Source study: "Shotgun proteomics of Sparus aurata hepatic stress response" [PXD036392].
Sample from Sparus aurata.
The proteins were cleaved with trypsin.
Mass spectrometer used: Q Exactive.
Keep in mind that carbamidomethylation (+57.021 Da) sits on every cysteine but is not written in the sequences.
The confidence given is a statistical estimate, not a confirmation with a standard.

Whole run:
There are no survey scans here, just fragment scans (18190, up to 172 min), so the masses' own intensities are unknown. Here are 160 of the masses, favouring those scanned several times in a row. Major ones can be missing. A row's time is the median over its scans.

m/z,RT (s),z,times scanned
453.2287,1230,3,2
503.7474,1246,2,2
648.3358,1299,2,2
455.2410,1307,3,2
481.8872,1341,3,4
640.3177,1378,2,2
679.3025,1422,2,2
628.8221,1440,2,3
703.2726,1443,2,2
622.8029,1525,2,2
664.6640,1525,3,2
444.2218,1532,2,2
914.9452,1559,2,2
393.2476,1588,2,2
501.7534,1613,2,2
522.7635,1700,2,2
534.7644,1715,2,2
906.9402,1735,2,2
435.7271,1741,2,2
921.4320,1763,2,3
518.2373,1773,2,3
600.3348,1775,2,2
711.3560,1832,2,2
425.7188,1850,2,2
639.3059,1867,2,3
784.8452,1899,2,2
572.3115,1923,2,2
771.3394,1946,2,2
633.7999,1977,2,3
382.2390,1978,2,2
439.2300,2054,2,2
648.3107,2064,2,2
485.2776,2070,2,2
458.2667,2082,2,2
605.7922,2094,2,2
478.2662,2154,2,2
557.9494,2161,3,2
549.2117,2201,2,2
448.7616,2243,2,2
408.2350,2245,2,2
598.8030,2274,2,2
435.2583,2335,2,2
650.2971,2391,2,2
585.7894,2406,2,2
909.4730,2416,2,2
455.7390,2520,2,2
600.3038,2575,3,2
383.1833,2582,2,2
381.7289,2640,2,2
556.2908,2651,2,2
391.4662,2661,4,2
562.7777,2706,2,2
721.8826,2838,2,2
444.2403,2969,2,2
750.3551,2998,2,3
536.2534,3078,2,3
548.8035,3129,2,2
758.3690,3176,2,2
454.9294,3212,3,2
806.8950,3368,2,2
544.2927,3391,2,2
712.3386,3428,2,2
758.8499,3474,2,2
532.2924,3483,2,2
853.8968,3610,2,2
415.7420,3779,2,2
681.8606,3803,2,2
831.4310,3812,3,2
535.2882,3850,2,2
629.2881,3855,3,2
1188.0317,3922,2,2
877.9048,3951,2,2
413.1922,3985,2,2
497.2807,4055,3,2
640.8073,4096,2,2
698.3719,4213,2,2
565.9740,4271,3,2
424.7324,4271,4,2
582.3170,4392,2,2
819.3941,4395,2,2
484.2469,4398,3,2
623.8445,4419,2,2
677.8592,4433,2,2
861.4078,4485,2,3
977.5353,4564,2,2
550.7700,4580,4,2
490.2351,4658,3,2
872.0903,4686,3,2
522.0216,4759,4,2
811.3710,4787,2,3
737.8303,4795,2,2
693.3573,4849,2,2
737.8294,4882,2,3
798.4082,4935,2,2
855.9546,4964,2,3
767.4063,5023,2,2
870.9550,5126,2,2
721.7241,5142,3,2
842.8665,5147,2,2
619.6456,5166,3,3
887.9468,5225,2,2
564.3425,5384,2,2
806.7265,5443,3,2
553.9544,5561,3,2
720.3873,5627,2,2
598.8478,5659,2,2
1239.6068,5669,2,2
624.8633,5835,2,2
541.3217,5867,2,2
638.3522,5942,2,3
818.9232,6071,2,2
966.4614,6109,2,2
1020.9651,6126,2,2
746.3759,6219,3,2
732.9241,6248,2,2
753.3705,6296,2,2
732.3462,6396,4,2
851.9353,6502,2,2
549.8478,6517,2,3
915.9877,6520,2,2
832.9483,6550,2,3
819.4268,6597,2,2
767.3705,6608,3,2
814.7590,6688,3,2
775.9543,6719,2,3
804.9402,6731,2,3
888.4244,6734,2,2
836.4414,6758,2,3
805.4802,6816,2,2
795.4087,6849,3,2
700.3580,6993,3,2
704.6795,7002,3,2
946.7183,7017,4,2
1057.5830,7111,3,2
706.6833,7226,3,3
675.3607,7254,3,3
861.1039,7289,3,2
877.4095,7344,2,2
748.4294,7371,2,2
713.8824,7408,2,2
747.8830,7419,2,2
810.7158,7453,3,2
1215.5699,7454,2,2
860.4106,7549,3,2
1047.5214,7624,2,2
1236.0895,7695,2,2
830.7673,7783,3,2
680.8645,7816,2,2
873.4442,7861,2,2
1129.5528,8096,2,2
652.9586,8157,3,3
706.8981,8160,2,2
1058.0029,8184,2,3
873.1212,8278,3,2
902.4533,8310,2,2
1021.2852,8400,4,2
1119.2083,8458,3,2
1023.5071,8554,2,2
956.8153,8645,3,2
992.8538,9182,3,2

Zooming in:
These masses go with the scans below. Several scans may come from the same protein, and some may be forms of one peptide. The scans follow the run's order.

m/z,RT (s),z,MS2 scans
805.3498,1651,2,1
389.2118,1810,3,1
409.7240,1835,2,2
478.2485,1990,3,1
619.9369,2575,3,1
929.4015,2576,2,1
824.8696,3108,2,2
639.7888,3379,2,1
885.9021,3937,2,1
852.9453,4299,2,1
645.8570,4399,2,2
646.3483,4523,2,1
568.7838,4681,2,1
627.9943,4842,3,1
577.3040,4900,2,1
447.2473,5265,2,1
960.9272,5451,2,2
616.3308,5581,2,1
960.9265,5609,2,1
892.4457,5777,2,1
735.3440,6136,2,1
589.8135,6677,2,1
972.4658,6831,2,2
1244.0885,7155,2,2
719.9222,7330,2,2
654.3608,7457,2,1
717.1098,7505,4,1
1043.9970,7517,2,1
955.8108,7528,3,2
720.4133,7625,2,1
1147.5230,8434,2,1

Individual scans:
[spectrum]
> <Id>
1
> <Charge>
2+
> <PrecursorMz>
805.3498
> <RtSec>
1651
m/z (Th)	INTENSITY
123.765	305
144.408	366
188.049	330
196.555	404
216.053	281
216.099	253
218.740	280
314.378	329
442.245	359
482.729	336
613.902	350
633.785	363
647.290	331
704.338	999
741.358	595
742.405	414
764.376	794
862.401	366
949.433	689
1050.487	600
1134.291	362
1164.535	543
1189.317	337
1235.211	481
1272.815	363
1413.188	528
Putative IDs:
1) MADQNTSGTPAMTER	90%
From: TBC1 domain family, member 22a (TBC1D22A, A0A671TTG7)
Peak identities: y6 = 704.338; y8 = 862.401; y9 = 949.433; y10 = 1050.487; y11 = 1164.535

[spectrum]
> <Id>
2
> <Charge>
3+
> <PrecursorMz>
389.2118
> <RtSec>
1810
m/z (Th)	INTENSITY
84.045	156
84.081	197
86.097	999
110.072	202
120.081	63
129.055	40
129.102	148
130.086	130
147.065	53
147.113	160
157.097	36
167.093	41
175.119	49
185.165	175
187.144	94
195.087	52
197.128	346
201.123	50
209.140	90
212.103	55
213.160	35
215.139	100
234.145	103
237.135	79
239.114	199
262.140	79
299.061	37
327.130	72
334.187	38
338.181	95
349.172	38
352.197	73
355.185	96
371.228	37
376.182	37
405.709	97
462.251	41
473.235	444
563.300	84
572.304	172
Putative IDs:
1) ELLTHVPNDK	99%
From: ATP-citrate synthase (ACLY, A0A671XM43)
Peak identities: y1 = 147.113; y2 = 262.140; y3 = 376.182; y4 = 473.235; y5 = 572.304; y6(2+) = 355.185; y7(2+) = 405.709; y8(2+) = 462.251; y1-H2O = 129.102; y1-NH3 = 130.086; a2 = 215.139; int(VP) = 197.128; int(HV-CO) = 209.140; int(PN) = 212.103; int(HV) = 237.135; int(TH) = 239.114; int(PND) = 327.130; int(HVP) = 334.187; int(THV) = 338.181; int(LTH) = 352.197; imm. E-H2O = 84.045; imm. K-NH3 = 84.081; imm. L/I = 86.097; imm. H = 110.072

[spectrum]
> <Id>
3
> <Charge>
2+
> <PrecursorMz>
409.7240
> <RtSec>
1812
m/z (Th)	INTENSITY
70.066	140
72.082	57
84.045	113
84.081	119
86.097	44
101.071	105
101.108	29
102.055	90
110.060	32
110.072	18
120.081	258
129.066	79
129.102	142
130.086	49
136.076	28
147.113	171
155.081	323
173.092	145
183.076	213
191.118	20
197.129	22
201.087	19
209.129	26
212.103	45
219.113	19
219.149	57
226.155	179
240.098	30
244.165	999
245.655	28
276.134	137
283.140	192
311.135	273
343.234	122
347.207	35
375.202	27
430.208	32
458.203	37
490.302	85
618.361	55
Putative IDs:
1) EAGAFVPK	99%
From: ATP-citrate synthase (ACLY, A0A671XM43)
Peak identities: y1 = 147.113; y2 = 244.165; y3 = 343.234; y4 = 490.302; y4(2+) = 245.655; y6 = 618.361; b2 = 201.087; y1-H2O = 129.102; y1-NH3 = 130.086; y2-H2O = 226.155; b2-H2O = 183.076; b3-H2O = 240.098; b4-H2O = 311.135; b5-H2O = 458.203; a1 = 102.055; a2 = 173.092; int(AG-CO) = 101.071; int(AG) = 129.066; int(AF-CO) = 191.118; int(VP) = 197.129; int(AF) = 219.113; int(GAF) = 276.134; int(GAFV) = 375.202; imm. P = 70.066; imm. V = 72.082; imm. E-H2O = 84.045; imm. K-NH3 = 84.081; imm. K = 101.108; imm. F = 120.081

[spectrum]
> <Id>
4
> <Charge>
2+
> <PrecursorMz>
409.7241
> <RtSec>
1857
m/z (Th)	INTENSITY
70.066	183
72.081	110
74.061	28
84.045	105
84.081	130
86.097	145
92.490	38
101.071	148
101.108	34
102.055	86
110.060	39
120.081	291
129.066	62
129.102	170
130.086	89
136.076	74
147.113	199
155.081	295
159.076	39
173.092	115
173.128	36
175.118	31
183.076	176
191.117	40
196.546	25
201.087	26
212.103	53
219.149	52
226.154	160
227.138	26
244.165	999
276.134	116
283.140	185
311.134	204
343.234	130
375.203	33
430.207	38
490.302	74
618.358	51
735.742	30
Same precursor as scan 3. Recurring here: scan 3's b2, y1, y2, y3, y4 and y6.
Putative IDs:
1) EAGAFVPK	99%
From: ATP-citrate synthase (ACLY, A0A671XM43)
Peak identities: y1 = 147.113; y2 = 244.165; y3 = 343.234; y4 = 490.302; y6 = 618.358; b2 = 201.087; y1-H2O = 129.102; y1-NH3 = 130.086; y2-H2O = 226.154; y2-NH3 = 227.138; b2-H2O = 183.076; b4-H2O = 311.134; a1 = 102.055; a2 = 173.092; int(AG-CO) = 101.071; int(AG) = 129.066; int(GAF) = 276.134; int(GAFV) = 375.203; imm. P = 70.066; imm. V = 72.081; imm. E-H2O = 84.045; imm. K-NH3 = 84.081; imm. K = 101.108; imm. F = 120.081

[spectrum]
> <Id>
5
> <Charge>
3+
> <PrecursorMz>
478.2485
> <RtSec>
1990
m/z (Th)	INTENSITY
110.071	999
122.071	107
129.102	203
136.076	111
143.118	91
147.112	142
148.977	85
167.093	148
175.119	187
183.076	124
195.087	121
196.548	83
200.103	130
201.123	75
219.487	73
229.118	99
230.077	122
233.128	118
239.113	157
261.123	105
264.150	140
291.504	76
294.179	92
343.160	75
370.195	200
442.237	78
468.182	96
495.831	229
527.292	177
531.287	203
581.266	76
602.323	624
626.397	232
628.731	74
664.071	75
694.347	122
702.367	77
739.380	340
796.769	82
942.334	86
Putative IDs:
1) THNDLLHAENIR	99%
From: Ezrin a (EZR, A0A671WU50)
Peak identities: y1 = 175.119; y4 = 531.287; y5 = 602.323; y6 = 739.380; y6(2+) = 370.195; b2 = 239.113; b4 = 468.182; b5 = 581.266; b6 = 694.347; int(DL-CO) = 201.123; int(DL) = 229.118; int(ND) = 230.077; int(NDL) = 343.160; imm. H = 110.071

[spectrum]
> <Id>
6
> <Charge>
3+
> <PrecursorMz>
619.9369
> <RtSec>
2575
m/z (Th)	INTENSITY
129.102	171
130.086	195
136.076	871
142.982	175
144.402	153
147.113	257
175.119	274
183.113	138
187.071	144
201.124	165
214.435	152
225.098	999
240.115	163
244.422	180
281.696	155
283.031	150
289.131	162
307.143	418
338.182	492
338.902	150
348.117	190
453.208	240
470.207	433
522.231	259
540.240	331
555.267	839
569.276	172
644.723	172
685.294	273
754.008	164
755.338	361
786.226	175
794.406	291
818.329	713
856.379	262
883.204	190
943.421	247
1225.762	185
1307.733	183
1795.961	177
Putative IDs:
1) SHIDSYDPSTGEVYCK	99%
From: 2-aminomuconic semialdehyde dehydrogenase (ALDH8A1, A0A671W9X5)
Peak identities: y1 = 147.113; y2 = 307.143; y3 = 470.207; y4 = 569.276; y6 = 755.338; y7 = 856.379; y8 = 943.421; b2 = 225.098; b3 = 338.182; b4 = 453.208; b5 = 540.240; b7 = 818.329; y1-H2O = 129.102; y1-NH3 = 130.086; y2-H2O = 289.131; b5-H2O = 522.231; b6-H2O = 685.294; int(GE) = 187.071; imm. Y = 136.076

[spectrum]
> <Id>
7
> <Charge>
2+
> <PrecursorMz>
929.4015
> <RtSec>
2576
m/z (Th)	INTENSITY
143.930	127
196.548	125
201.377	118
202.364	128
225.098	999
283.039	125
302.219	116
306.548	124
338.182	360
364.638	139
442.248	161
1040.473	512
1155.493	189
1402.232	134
Putative IDs:
1) SHIDSYDPSTGEVYCK	90%
From: 2-aminomuconic semialdehyde dehydrogenase (ALDH8A1, A0A671W9X5)
Peak identities: y9 = 1040.473; y10 = 1155.493; b2 = 225.098; b3 = 338.182

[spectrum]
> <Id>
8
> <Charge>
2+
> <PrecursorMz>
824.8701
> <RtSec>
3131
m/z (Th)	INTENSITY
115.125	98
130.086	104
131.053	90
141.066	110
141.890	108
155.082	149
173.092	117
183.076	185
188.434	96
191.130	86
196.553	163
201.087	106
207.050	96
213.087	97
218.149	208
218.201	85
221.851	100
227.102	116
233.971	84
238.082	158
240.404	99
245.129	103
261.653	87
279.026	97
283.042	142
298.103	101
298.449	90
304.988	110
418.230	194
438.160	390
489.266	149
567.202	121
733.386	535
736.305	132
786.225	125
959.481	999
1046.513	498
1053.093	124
Putative IDs:
1) EADGTESPEPFAAEAK	90%
From: Staphylococcal nuclease domain-containing protein (SND1, A0A671Z3A8)
Peak identities: y2 = 218.149; y4 = 418.230; y5 = 489.266; y7 = 733.386; y9 = 959.481; y10 = 1046.513; b2 = 201.087; y1-NH3 = 130.086; b2-H2O = 183.076; b3-H2O = 298.103; a2 = 173.092; int(PE) = 227.102; int(PF) = 245.129

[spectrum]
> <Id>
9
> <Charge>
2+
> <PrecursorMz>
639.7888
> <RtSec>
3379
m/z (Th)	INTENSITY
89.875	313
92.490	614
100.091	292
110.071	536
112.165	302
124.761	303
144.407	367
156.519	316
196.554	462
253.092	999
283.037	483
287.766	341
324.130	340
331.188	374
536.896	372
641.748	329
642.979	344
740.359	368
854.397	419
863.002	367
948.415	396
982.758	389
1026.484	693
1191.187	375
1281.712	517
Putative IDs:
1) HDHQLSSDPDK	60%
From: Polyhomeotic homolog 2b (Drosophila) (phc2b, A0A671YS22), if the peptide is right
Peak identities: y9 = 1026.484; b2 = 253.092; imm. H = 110.071

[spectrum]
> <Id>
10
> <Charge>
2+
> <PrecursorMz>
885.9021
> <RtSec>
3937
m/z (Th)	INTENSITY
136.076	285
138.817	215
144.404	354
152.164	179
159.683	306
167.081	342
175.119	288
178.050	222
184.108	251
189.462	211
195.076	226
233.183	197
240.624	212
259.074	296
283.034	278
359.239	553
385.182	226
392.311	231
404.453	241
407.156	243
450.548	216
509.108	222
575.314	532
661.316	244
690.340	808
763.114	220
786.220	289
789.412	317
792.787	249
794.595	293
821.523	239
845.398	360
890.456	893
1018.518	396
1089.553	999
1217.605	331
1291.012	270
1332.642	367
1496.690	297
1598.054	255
Putative IDs:
1) QM[+15.9949]YDQAQTVDTDALR	99%
From: Apolipoprotein A-I (apoa1, O42175)
Peak identities: y1 = 175.119; y3 = 359.239; y5 = 575.314; y6 = 690.340; y7 = 789.412; y8 = 890.456; y9 = 1018.518; y10 = 1089.553; y11 = 1217.605; y12 = 1332.642; b2-NH3 = 259.074; int(YDQ) = 407.156; imm. Y = 136.076

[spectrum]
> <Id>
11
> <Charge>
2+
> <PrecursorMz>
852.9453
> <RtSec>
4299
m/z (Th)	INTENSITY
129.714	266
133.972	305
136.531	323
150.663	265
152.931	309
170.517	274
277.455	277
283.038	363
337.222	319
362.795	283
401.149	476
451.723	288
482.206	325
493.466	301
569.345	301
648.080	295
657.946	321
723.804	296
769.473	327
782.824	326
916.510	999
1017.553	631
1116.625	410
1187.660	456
Putative IDs:
1) EMGTVAVTPTGQSLSVK	90%
From: Ig-like domain-containing protein (ptgfrnb, A0A671UZZ7)
Peak identities: y9 = 916.510; y10 = 1017.553; y11 = 1116.625; y12 = 1187.660; b4-H2O = 401.149

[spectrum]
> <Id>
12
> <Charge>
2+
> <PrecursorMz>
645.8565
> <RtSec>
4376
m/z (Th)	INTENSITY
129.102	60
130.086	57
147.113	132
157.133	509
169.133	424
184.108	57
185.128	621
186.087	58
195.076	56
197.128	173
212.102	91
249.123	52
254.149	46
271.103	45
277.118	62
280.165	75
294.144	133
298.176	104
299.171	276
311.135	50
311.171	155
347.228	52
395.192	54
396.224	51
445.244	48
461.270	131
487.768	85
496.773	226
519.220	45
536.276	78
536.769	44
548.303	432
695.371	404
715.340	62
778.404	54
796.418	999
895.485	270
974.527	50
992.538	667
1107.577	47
Putative IDs:
1) LANPVTFSNSIK	99%
From: pancreatic elastase II (LOC115584397, A0A671X997)
Peak identities: y1 = 147.113; y3 = 347.228; y4 = 461.270; y5 = 548.303; y6 = 695.371; y7 = 796.418; y8 = 895.485; y9 = 992.538; y9(2+) = 496.773; b2 = 185.128; b3 = 299.171; b4 = 396.224; y1-H2O = 129.102; y1-NH3 = 130.086; y7-H2O = 778.404; y9-H2O = 974.527; y9-H2O(2+) = 487.768; a2 = 157.133; int(PV-CO) = 169.133; int(NP-CO) = 184.108; int(AN) = 186.087; int(PV) = 197.128; int(NP) = 212.102; int(TF) = 249.123; int(PVT-H2O) = 280.165; int(PVT) = 298.176; int(NPV) = 311.171; int(PVTF) = 445.244

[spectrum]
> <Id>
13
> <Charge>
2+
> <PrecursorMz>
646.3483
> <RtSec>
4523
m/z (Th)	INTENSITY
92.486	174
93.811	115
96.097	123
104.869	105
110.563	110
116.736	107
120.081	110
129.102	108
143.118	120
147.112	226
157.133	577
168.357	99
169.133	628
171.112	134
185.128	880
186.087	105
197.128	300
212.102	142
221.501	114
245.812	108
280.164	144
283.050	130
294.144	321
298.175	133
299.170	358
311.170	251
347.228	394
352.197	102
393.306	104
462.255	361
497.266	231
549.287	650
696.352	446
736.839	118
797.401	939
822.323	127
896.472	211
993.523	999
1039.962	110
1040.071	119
Against scan 12, the neutral mass is about 0.98 Da heavier. The peaks in common include scan 12's b2, b3, y1 and y3. Moved by the same mass: that scan's y4 to 462.255, y5 to 549.287, y6 to 696.352, y7 to 797.401, y8 to 896.472.
Putative IDs:
1) LANPVTFSN[+0.9840]SIK	99%
From: pancreatic elastase II (LOC115584397, A0A671X997)
Peak identities: y1 = 147.112; y3 = 347.228; y4 = 462.255; y5 = 549.287; y6 = 696.352; y7 = 797.401; y8 = 896.472; y9 = 993.523; y9(2+) = 497.266; b2 = 185.128; b3 = 299.170; y1-H2O = 129.102; a2 = 157.133; int(PV-CO) = 169.133; int(AN) = 186.087; int(PV) = 197.128; int(NP) = 212.102; int(PVT-H2O) = 280.164; int(PVT) = 298.175; int(NPV) = 311.170; imm. F = 120.081

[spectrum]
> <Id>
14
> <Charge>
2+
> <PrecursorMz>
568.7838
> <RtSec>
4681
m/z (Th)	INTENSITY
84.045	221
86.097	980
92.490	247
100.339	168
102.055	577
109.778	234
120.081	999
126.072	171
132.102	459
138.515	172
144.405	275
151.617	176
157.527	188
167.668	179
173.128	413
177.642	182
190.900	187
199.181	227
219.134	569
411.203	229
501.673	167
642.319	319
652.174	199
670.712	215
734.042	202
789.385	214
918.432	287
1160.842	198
Putative IDs:
1) QRIDEFESL	90%
2) QRIDEFESI	5%
From: Ezrin a (EZR, A0A671WU50)
Peak identities (best match): y1 = 132.102; y2 = 219.134; b5 = 642.319; b6 = 789.385; b7 = 918.432; imm. E-H2O = 84.045; imm. L/I = 86.097; imm. E = 102.055; imm. F = 120.081

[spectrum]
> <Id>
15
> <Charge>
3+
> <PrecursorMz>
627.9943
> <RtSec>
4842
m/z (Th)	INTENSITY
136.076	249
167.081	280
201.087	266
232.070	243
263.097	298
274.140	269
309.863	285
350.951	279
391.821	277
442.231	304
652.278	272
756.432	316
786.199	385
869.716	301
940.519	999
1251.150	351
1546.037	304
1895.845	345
Putative IDs:
1) [+42.0106]-ASVSAPSQTAPSPTAALQR	60%
From: Staphylococcal nuclease domain-containing protein (SND1, A0A671Z3A8), if the peptide is right
Peak identities: y7 = 756.432; y9 = 940.519; b2 = 201.087; int(SVS) = 274.140

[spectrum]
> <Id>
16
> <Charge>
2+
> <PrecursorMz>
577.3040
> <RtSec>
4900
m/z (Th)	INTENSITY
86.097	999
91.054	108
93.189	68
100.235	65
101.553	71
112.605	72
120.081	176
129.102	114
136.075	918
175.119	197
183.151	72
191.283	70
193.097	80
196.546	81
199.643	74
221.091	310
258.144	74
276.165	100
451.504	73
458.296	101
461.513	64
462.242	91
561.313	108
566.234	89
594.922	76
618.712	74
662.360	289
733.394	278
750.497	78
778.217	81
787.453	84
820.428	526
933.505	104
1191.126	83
Putative IDs:
1) YGLSATVWTR	99%
From: 2-aminomuconic semialdehyde dehydrogenase (ALDH8A1, A0A671W9X5)
Peak identities: y1 = 175.119; y2 = 276.165; y3 = 462.242; y4 = 561.313; y5 = 662.360; y6 = 733.394; y7 = 820.428; y8 = 933.505; b2 = 221.091; a2 = 193.097; int(GLS) = 258.144; imm. L/I = 86.097; imm. Y = 136.075

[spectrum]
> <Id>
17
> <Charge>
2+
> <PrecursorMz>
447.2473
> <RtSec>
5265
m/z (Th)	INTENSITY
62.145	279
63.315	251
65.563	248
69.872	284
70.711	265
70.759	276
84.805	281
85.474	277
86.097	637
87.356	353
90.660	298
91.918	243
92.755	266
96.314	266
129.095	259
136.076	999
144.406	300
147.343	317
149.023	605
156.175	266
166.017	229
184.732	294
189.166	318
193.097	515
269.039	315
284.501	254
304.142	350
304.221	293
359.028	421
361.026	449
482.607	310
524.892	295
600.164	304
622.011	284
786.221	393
Putative IDs:
1) M[+15.9949]REVKSK	60%
From: NACHT, LRR and PYD domains-containing protein 3-like (LOC115582867, A0A671WL11), if the peptide is right
Peak identities: b2 = 304.142

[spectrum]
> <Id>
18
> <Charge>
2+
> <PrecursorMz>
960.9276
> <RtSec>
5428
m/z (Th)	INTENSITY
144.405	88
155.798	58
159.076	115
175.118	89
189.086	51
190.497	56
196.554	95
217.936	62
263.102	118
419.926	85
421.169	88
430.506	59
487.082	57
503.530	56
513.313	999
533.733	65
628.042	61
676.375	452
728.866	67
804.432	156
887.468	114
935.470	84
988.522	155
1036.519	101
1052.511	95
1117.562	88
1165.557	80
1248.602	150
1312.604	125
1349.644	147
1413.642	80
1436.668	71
Putative IDs:
1) SAFDSTM[+15.9949]ETMQYPQIR	99%
From: ATP-citrate synthase (ACLY, A0A671XM43)
Peak identities: y1 = 175.118; y4 = 513.313; y5 = 676.375; y6 = 804.432; y7 = 935.470; y8 = 1036.519; y9 = 1165.557; y10 = 1312.604; y11 = 1413.642; b2 = 159.076; b4 = 421.169; y10-CH4SO = 1248.602; y11-CH4SO = 1349.644; y12-CH4SO = 1436.668; int(ST) = 189.086; int(FD) = 263.102

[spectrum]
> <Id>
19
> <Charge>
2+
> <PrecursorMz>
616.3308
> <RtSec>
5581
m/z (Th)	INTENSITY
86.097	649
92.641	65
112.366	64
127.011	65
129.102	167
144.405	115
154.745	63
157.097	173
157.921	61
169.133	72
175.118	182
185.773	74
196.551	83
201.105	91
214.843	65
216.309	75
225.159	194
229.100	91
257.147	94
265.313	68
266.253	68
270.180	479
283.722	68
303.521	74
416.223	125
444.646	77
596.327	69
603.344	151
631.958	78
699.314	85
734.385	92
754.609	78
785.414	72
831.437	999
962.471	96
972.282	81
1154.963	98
Putative IDs:
1) GVLMPMVETVR	99%
From: a variant or close relative of Apolipoprotein A-I (apoa1, O42175)
Peak identities: y1 = 175.118; y5 = 603.344; y6 = 734.385; y7 = 831.437; y7(2+) = 416.223; y8 = 962.471; b2 = 157.097; b3 = 270.180; a2 = 129.102; int(MP-CO) = 201.105; int(MP) = 229.100; imm. L/I = 86.097

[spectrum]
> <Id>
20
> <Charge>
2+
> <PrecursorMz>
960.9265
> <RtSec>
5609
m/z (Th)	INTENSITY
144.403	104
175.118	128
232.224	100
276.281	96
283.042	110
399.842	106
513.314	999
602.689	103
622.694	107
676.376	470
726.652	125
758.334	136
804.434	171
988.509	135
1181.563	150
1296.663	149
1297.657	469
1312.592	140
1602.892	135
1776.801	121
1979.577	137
The same precursor as scan 18, but 3 min later. A modification may sit on another residue here, which would move the fragments between the two sites. The peaks in common include scan 18's y1, y4, y5, y6 and y10.
Putative IDs:
1) SAFDSTMETM[+15.9949]QYPQIR	85%
From: ATP-citrate synthase (ACLY, A0A671XM43)
Peak identities: y1 = 175.118; y4 = 513.314; y5 = 676.376; y6 = 804.434; y9 = 1181.563; y10 = 1312.592

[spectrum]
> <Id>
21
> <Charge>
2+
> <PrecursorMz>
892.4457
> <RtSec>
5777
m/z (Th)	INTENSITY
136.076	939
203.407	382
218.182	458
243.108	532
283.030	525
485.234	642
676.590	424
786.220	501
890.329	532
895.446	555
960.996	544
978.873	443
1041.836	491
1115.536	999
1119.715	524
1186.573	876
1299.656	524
Putative IDs:
1) LNQELAGYTGGDASFLK	90%
From: Sorting and assembly machinery component 50 homolog, like (SAMM50, A0A671VVK7)
Peak identities: y9 = 895.446; y11 = 1115.536; y12 = 1186.573; y13 = 1299.656; b4 = 485.234; int(NQ) = 243.108; imm. Y = 136.076

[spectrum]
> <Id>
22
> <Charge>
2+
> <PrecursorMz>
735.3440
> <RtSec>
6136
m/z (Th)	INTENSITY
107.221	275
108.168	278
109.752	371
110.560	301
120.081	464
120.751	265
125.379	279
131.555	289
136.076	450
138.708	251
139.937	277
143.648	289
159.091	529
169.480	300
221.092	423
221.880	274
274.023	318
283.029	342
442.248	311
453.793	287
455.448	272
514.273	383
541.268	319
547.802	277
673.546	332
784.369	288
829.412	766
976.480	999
Putative IDs:
1) YGSWFSLDQNPR	90%
From: Phospholipase B-like (RBM19, A0A671YDS0)
Peak identities: y4 = 514.273; y7 = 829.412; y8 = 976.480; b2 = 221.092; imm. F = 120.081; imm. Y = 136.076; imm. W = 159.091

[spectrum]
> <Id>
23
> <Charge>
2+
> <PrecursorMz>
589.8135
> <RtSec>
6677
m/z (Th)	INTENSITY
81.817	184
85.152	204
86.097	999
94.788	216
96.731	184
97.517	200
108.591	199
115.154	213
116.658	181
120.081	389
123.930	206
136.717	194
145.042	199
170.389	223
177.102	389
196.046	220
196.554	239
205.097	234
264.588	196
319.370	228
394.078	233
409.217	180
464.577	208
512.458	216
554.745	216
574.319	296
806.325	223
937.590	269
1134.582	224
Putative IDs:
1) GFITWLNAEK	60%
From: Ezrin a (EZR, A0A671WU50), if the peptide is right
Peak identities: y5 = 574.319; b2 = 205.097; a2 = 177.102; imm. L/I = 86.097; imm. F = 120.081

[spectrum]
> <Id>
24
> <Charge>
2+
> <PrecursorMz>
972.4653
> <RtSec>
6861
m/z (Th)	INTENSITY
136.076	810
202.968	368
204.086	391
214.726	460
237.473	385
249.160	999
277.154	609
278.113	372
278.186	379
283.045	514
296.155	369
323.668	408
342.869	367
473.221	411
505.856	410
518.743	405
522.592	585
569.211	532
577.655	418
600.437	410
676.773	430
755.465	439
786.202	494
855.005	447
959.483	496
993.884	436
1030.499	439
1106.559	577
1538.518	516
Putative IDs:
1) LYNSCTVFGPDGEMILK	60%
From: omega-amidase (NIT2, A0A671VY50), if the peptide is right
Peak identities: y9 = 959.483; y10 = 1106.559; b2 = 277.154; a2 = 249.160; imm. Y = 136.076

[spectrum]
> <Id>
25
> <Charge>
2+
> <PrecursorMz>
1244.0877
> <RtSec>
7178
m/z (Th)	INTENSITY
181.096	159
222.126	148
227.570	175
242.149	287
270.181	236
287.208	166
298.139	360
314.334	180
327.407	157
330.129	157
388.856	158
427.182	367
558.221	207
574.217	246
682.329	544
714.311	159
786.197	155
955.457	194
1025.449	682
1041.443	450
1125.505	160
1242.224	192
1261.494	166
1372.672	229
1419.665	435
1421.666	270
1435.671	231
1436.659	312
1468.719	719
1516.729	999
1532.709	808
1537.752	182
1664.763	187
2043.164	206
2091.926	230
Putative IDs:
1) GVIQPAEEMPPPTVPM[+15.9949]DYSWAR	30%
2) GVIQPAEEM[+15.9949]PPPTVPMDYSWAR	30%
From: ATP-citrate synthase (ACLY, A0A671XM43), if the peptide is right
Peak identities (best match): y5 = 682.329; y8 = 1041.443; y12 = 1435.671; y13 = 1532.709; b3 = 270.181; b9 = 955.457; y13-CH4SO = 1468.719; int(PAE) = 298.139; int(AEE) = 330.129; int(PAEE) = 427.182; int(PAEEM) = 558.221

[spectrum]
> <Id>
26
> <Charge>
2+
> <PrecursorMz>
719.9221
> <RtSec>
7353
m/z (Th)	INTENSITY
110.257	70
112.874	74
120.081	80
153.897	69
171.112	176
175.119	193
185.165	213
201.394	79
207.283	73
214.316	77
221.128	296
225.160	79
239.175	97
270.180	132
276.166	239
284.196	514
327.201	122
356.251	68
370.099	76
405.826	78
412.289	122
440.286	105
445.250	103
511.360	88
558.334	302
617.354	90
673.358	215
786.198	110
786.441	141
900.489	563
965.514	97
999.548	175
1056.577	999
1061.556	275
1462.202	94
Putative IDs:
1) LGLVGVNLDLNGVR	99%
From: ATP-citrate synthase (ACLY, A0A671XM43)
Peak identities: y1 = 175.119; y4 = 445.250; y5 = 558.334; y6 = 673.358; y7 = 786.441; y8 = 900.489; y9 = 999.548; y10 = 1056.577; b2 = 171.112; b3 = 284.196; b5 = 440.286; a5 = 412.289; int(GLV) = 270.180; int(VNL) = 327.201

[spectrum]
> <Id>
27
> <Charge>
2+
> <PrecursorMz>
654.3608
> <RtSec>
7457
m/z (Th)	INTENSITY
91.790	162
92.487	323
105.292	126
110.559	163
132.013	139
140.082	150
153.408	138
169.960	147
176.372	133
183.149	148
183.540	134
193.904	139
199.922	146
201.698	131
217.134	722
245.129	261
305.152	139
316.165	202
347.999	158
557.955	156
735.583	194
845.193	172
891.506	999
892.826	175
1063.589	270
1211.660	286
Putative IDs:
1) PFATPLVYFPR	60%
From: Carboxylic ester hydrolase (CEL, A0A671TMY6), if the peptide is right
Peak identities: y7 = 891.506; y9 = 1063.589; b2 = 245.129; b3 = 316.165; a2 = 217.134

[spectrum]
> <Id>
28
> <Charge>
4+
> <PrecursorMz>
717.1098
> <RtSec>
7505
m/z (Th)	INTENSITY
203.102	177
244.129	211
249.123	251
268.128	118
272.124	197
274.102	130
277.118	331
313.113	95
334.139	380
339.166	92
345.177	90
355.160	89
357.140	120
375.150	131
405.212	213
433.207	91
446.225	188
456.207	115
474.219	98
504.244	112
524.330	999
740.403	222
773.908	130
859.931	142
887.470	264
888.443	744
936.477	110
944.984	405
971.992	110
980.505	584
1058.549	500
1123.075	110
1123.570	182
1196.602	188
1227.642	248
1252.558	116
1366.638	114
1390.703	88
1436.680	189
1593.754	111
Putative IDs:
1) TTDGVFEGVAIGGDRYPGSVFTDHVLR	99%
From: ATP-citrate synthase (ACLY, A0A671XM43)
Peak identities: y4 = 524.330; y6 = 740.403; y7 = 887.470; y11 = 1227.642; y12 = 1390.703; y13(2+) = 773.908; y15(2+) = 859.931; y16(2+) = 888.443; y17(2+) = 944.984; y18(2+) = 980.505; y20(2+) = 1058.549; y21(2+) = 1123.075; y22(2+) = 1196.602; b2 = 203.102; b4 = 375.150; b5 = 474.219; y17-NH3(2+) = 936.477; y18-NH3(2+) = 971.992; b4-H2O = 357.140; b5-H2O = 456.207; a5 = 446.225; int(GSV) = 244.129; int(FT) = 249.123; int(DGV) = 272.124; int(TDG) = 274.102; int(FE) = 277.118; int(FEG) = 334.139; int(GVFE) = 433.207; y21(2+) isotope = 1123.570

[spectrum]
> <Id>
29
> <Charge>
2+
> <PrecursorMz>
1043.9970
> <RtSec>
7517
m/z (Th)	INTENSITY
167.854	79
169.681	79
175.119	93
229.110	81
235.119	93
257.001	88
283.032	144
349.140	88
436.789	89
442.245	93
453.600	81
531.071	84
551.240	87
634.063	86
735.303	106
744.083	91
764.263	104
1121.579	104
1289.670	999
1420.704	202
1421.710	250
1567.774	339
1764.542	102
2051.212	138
Putative IDs:
1) NANGYFMPATVISGISDSSR	90%
From: 2-aminomuconic semialdehyde dehydrogenase (ALDH8A1, A0A671W9X5)
Peak identities: y1 = 175.119; y5 = 551.240; y11 = 1121.579; y13 = 1289.670; y14 = 1420.704; y15 = 1567.774; y14 isotope = 1421.710

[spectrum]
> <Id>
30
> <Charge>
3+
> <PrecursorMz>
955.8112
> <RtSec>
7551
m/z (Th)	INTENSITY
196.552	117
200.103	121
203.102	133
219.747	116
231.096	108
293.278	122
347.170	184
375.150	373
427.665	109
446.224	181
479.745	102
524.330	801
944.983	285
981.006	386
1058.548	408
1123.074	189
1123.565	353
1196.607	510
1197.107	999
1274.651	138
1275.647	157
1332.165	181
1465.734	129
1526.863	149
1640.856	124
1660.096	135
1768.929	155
The same neutral mass as scan 28, at another charge. The peaks in common include that scan's b2, b4, y4, y17(2+), y20(2+), y21(2+) and y22(2+).
Putative IDs:
1) TTDGVFEGVAIGGDRYPGSVFTDHVLR	90%
From: ATP-citrate synthase (ACLY, A0A671XM43)
Peak identities: y4 = 524.330; y17(2+) = 944.983; y20(2+) = 1058.548; y21(2+) = 1123.074; y22(2+) = 1196.607; y24(2+) = 1274.651; y25(2+) = 1332.165; b2 = 203.102; b4 = 375.150; y22(2+) isotope = 1197.107

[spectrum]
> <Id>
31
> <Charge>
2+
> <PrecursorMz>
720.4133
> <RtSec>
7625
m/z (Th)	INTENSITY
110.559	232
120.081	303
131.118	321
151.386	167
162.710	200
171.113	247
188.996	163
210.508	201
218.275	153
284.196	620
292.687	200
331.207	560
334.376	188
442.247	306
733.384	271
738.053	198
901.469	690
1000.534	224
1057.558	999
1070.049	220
Compared with scan 26, this peptide measures about 0.98 Da heavier. Shared peaks include that scan's b2 and b3. Moved by the same mass: that scan's y8 to 901.469, y9 to 1000.534, y10 to 1057.558.
Putative IDs:
1) LGLVGVNLDLN[+0.9840]GVR	90%
From: ATP-citrate synthase (ACLY, A0A671XM43)
Peak identities: y3 = 331.207; y8 = 901.469; y9 = 1000.534; y10 = 1057.558; b2 = 171.113; b3 = 284.196

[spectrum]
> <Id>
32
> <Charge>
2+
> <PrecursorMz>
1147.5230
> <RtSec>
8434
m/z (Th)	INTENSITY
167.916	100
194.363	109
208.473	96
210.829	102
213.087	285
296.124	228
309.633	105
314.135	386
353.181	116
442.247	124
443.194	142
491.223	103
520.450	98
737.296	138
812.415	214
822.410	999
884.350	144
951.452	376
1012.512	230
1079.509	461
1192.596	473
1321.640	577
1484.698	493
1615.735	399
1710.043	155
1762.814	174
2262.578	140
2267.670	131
Putative IDs:
1) AFPDTFMYELQEPTSASGFR	90%
From: Glycogen [starch] synthase (GYS1, A0A671VQQ0)
Peak identities: y8 = 822.410; y9 = 951.452; y10 = 1079.509; y11 = 1192.596; y12 = 1321.640; y13 = 1484.698; y14 = 1615.735; y15 = 1762.814; int(PD) = 213.087; int(PDT-H2O) = 296.124; int(PDT) = 314.135

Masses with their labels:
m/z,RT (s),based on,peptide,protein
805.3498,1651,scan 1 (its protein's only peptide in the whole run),MADQNTSGTPAMTER,TBC1D22A (rests on one peptide)
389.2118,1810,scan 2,ELLTHVPNDK,ACLY
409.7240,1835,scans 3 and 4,EAGAFVPK,ACLY
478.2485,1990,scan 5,THNDLLHAENIR,EZR
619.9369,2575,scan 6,SHIDSYDPSTGEVYCK,ALDH8A1
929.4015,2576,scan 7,SHIDSYDPSTGEVYCK,ALDH8A1
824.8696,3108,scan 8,EADGTESPEPFAAEAK,SND1
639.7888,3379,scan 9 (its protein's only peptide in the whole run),HDHQLSSDPDK (uncertain),"phc2b, if the peptide is right (rests on one peptide)"
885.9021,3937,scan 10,QM[+15.9949]YDQAQTVDTDALR,apoa1
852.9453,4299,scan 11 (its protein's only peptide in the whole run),EMGTVAVTPTGQSLSVK,ptgfrnb (rests on one peptide)
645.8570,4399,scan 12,LANPVTFSNSIK,pancreatic elastase II (A0A671X997)
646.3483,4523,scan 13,LANPVTFSN[+0.9840]SIK,pancreatic elastase II (A0A671X997)
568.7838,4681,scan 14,QRIDEFESL,EZR
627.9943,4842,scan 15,[+42.0106]-ASVSAPSQTAPSPTAALQR (uncertain),"SND1, if the peptide is right"
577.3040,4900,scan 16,YGLSATVWTR,ALDH8A1
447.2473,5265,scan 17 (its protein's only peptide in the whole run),M[+15.9949]REVKSK (uncertain),"NACHT, LRR and PYD domains-containing protein 3-like (A0A671WL11), if the peptide is right (rests on one peptide)"
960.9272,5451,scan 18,SAFDSTM[+15.9949]ETMQYPQIR,ACLY
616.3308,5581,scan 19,GVLMPMVETVR,a variant or close relative of apoa1
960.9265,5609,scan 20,SAFDSTMETM[+15.9949]QYPQIR,ACLY
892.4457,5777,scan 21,LNQELAGYTGGDASFLK,SAMM50
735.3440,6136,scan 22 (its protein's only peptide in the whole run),YGSWFSLDQNPR,RBM19 (rests on one peptide)
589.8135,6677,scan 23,GFITWLNAEK (uncertain),"EZR, if the peptide is right"
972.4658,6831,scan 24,LYNSCTVFGPDGEMILK (uncertain),"NIT2, if the peptide is right"
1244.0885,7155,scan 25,GVIQPAEEMPPPTVPM[+15.9949]DYSWAR (only a guess),"ACLY, if the peptide is right"
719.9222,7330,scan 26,LGLVGVNLDLNGVR,ACLY
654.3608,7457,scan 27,PFATPLVYFPR (uncertain),"CEL, if the peptide is right"
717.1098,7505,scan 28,TTDGVFEGVAIGGDRYPGSVFTDHVLR,ACLY
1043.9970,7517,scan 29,NANGYFMPATVISGISDSSR,ALDH8A1
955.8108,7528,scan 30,TTDGVFEGVAIGGDRYPGSVFTDHVLR,ACLY
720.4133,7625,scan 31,LGLVGVNLDLN[+0.9840]GVR,ACLY
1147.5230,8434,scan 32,AFPDTFMYELQEPTSASGFR,GYS1

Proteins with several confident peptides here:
- Scans 2, 3, 4, 18, 20, 26, 28, 30 and 31: 5 peptides of ATP-citrate synthase (ACLY, A0A671XM43). These scans cover residues 69-82, 168-177, 579-594, 679-705 and 783-790 of its 1103 residues. Scan 25 may belong here too.
- Scans 5 and 14: 2 peptides of Ezrin a (EZR, A0A671WU50). These scans cover residues 576-587 and 606-614 of its 614 residues. Scan 23 may belong here too.
- Scans 6, 7, 16 and 29: 3 peptides of 2-aminomuconic semialdehyde dehydrogenase (ALDH8A1, A0A671W9X5). These scans cover residues 24-39, 368-387 and 418-427 of its 488 residues.
- Scans 10 and 19: 2 peptides of Apolipoprotein A-I (apoa1, O42175) or of its close relatives.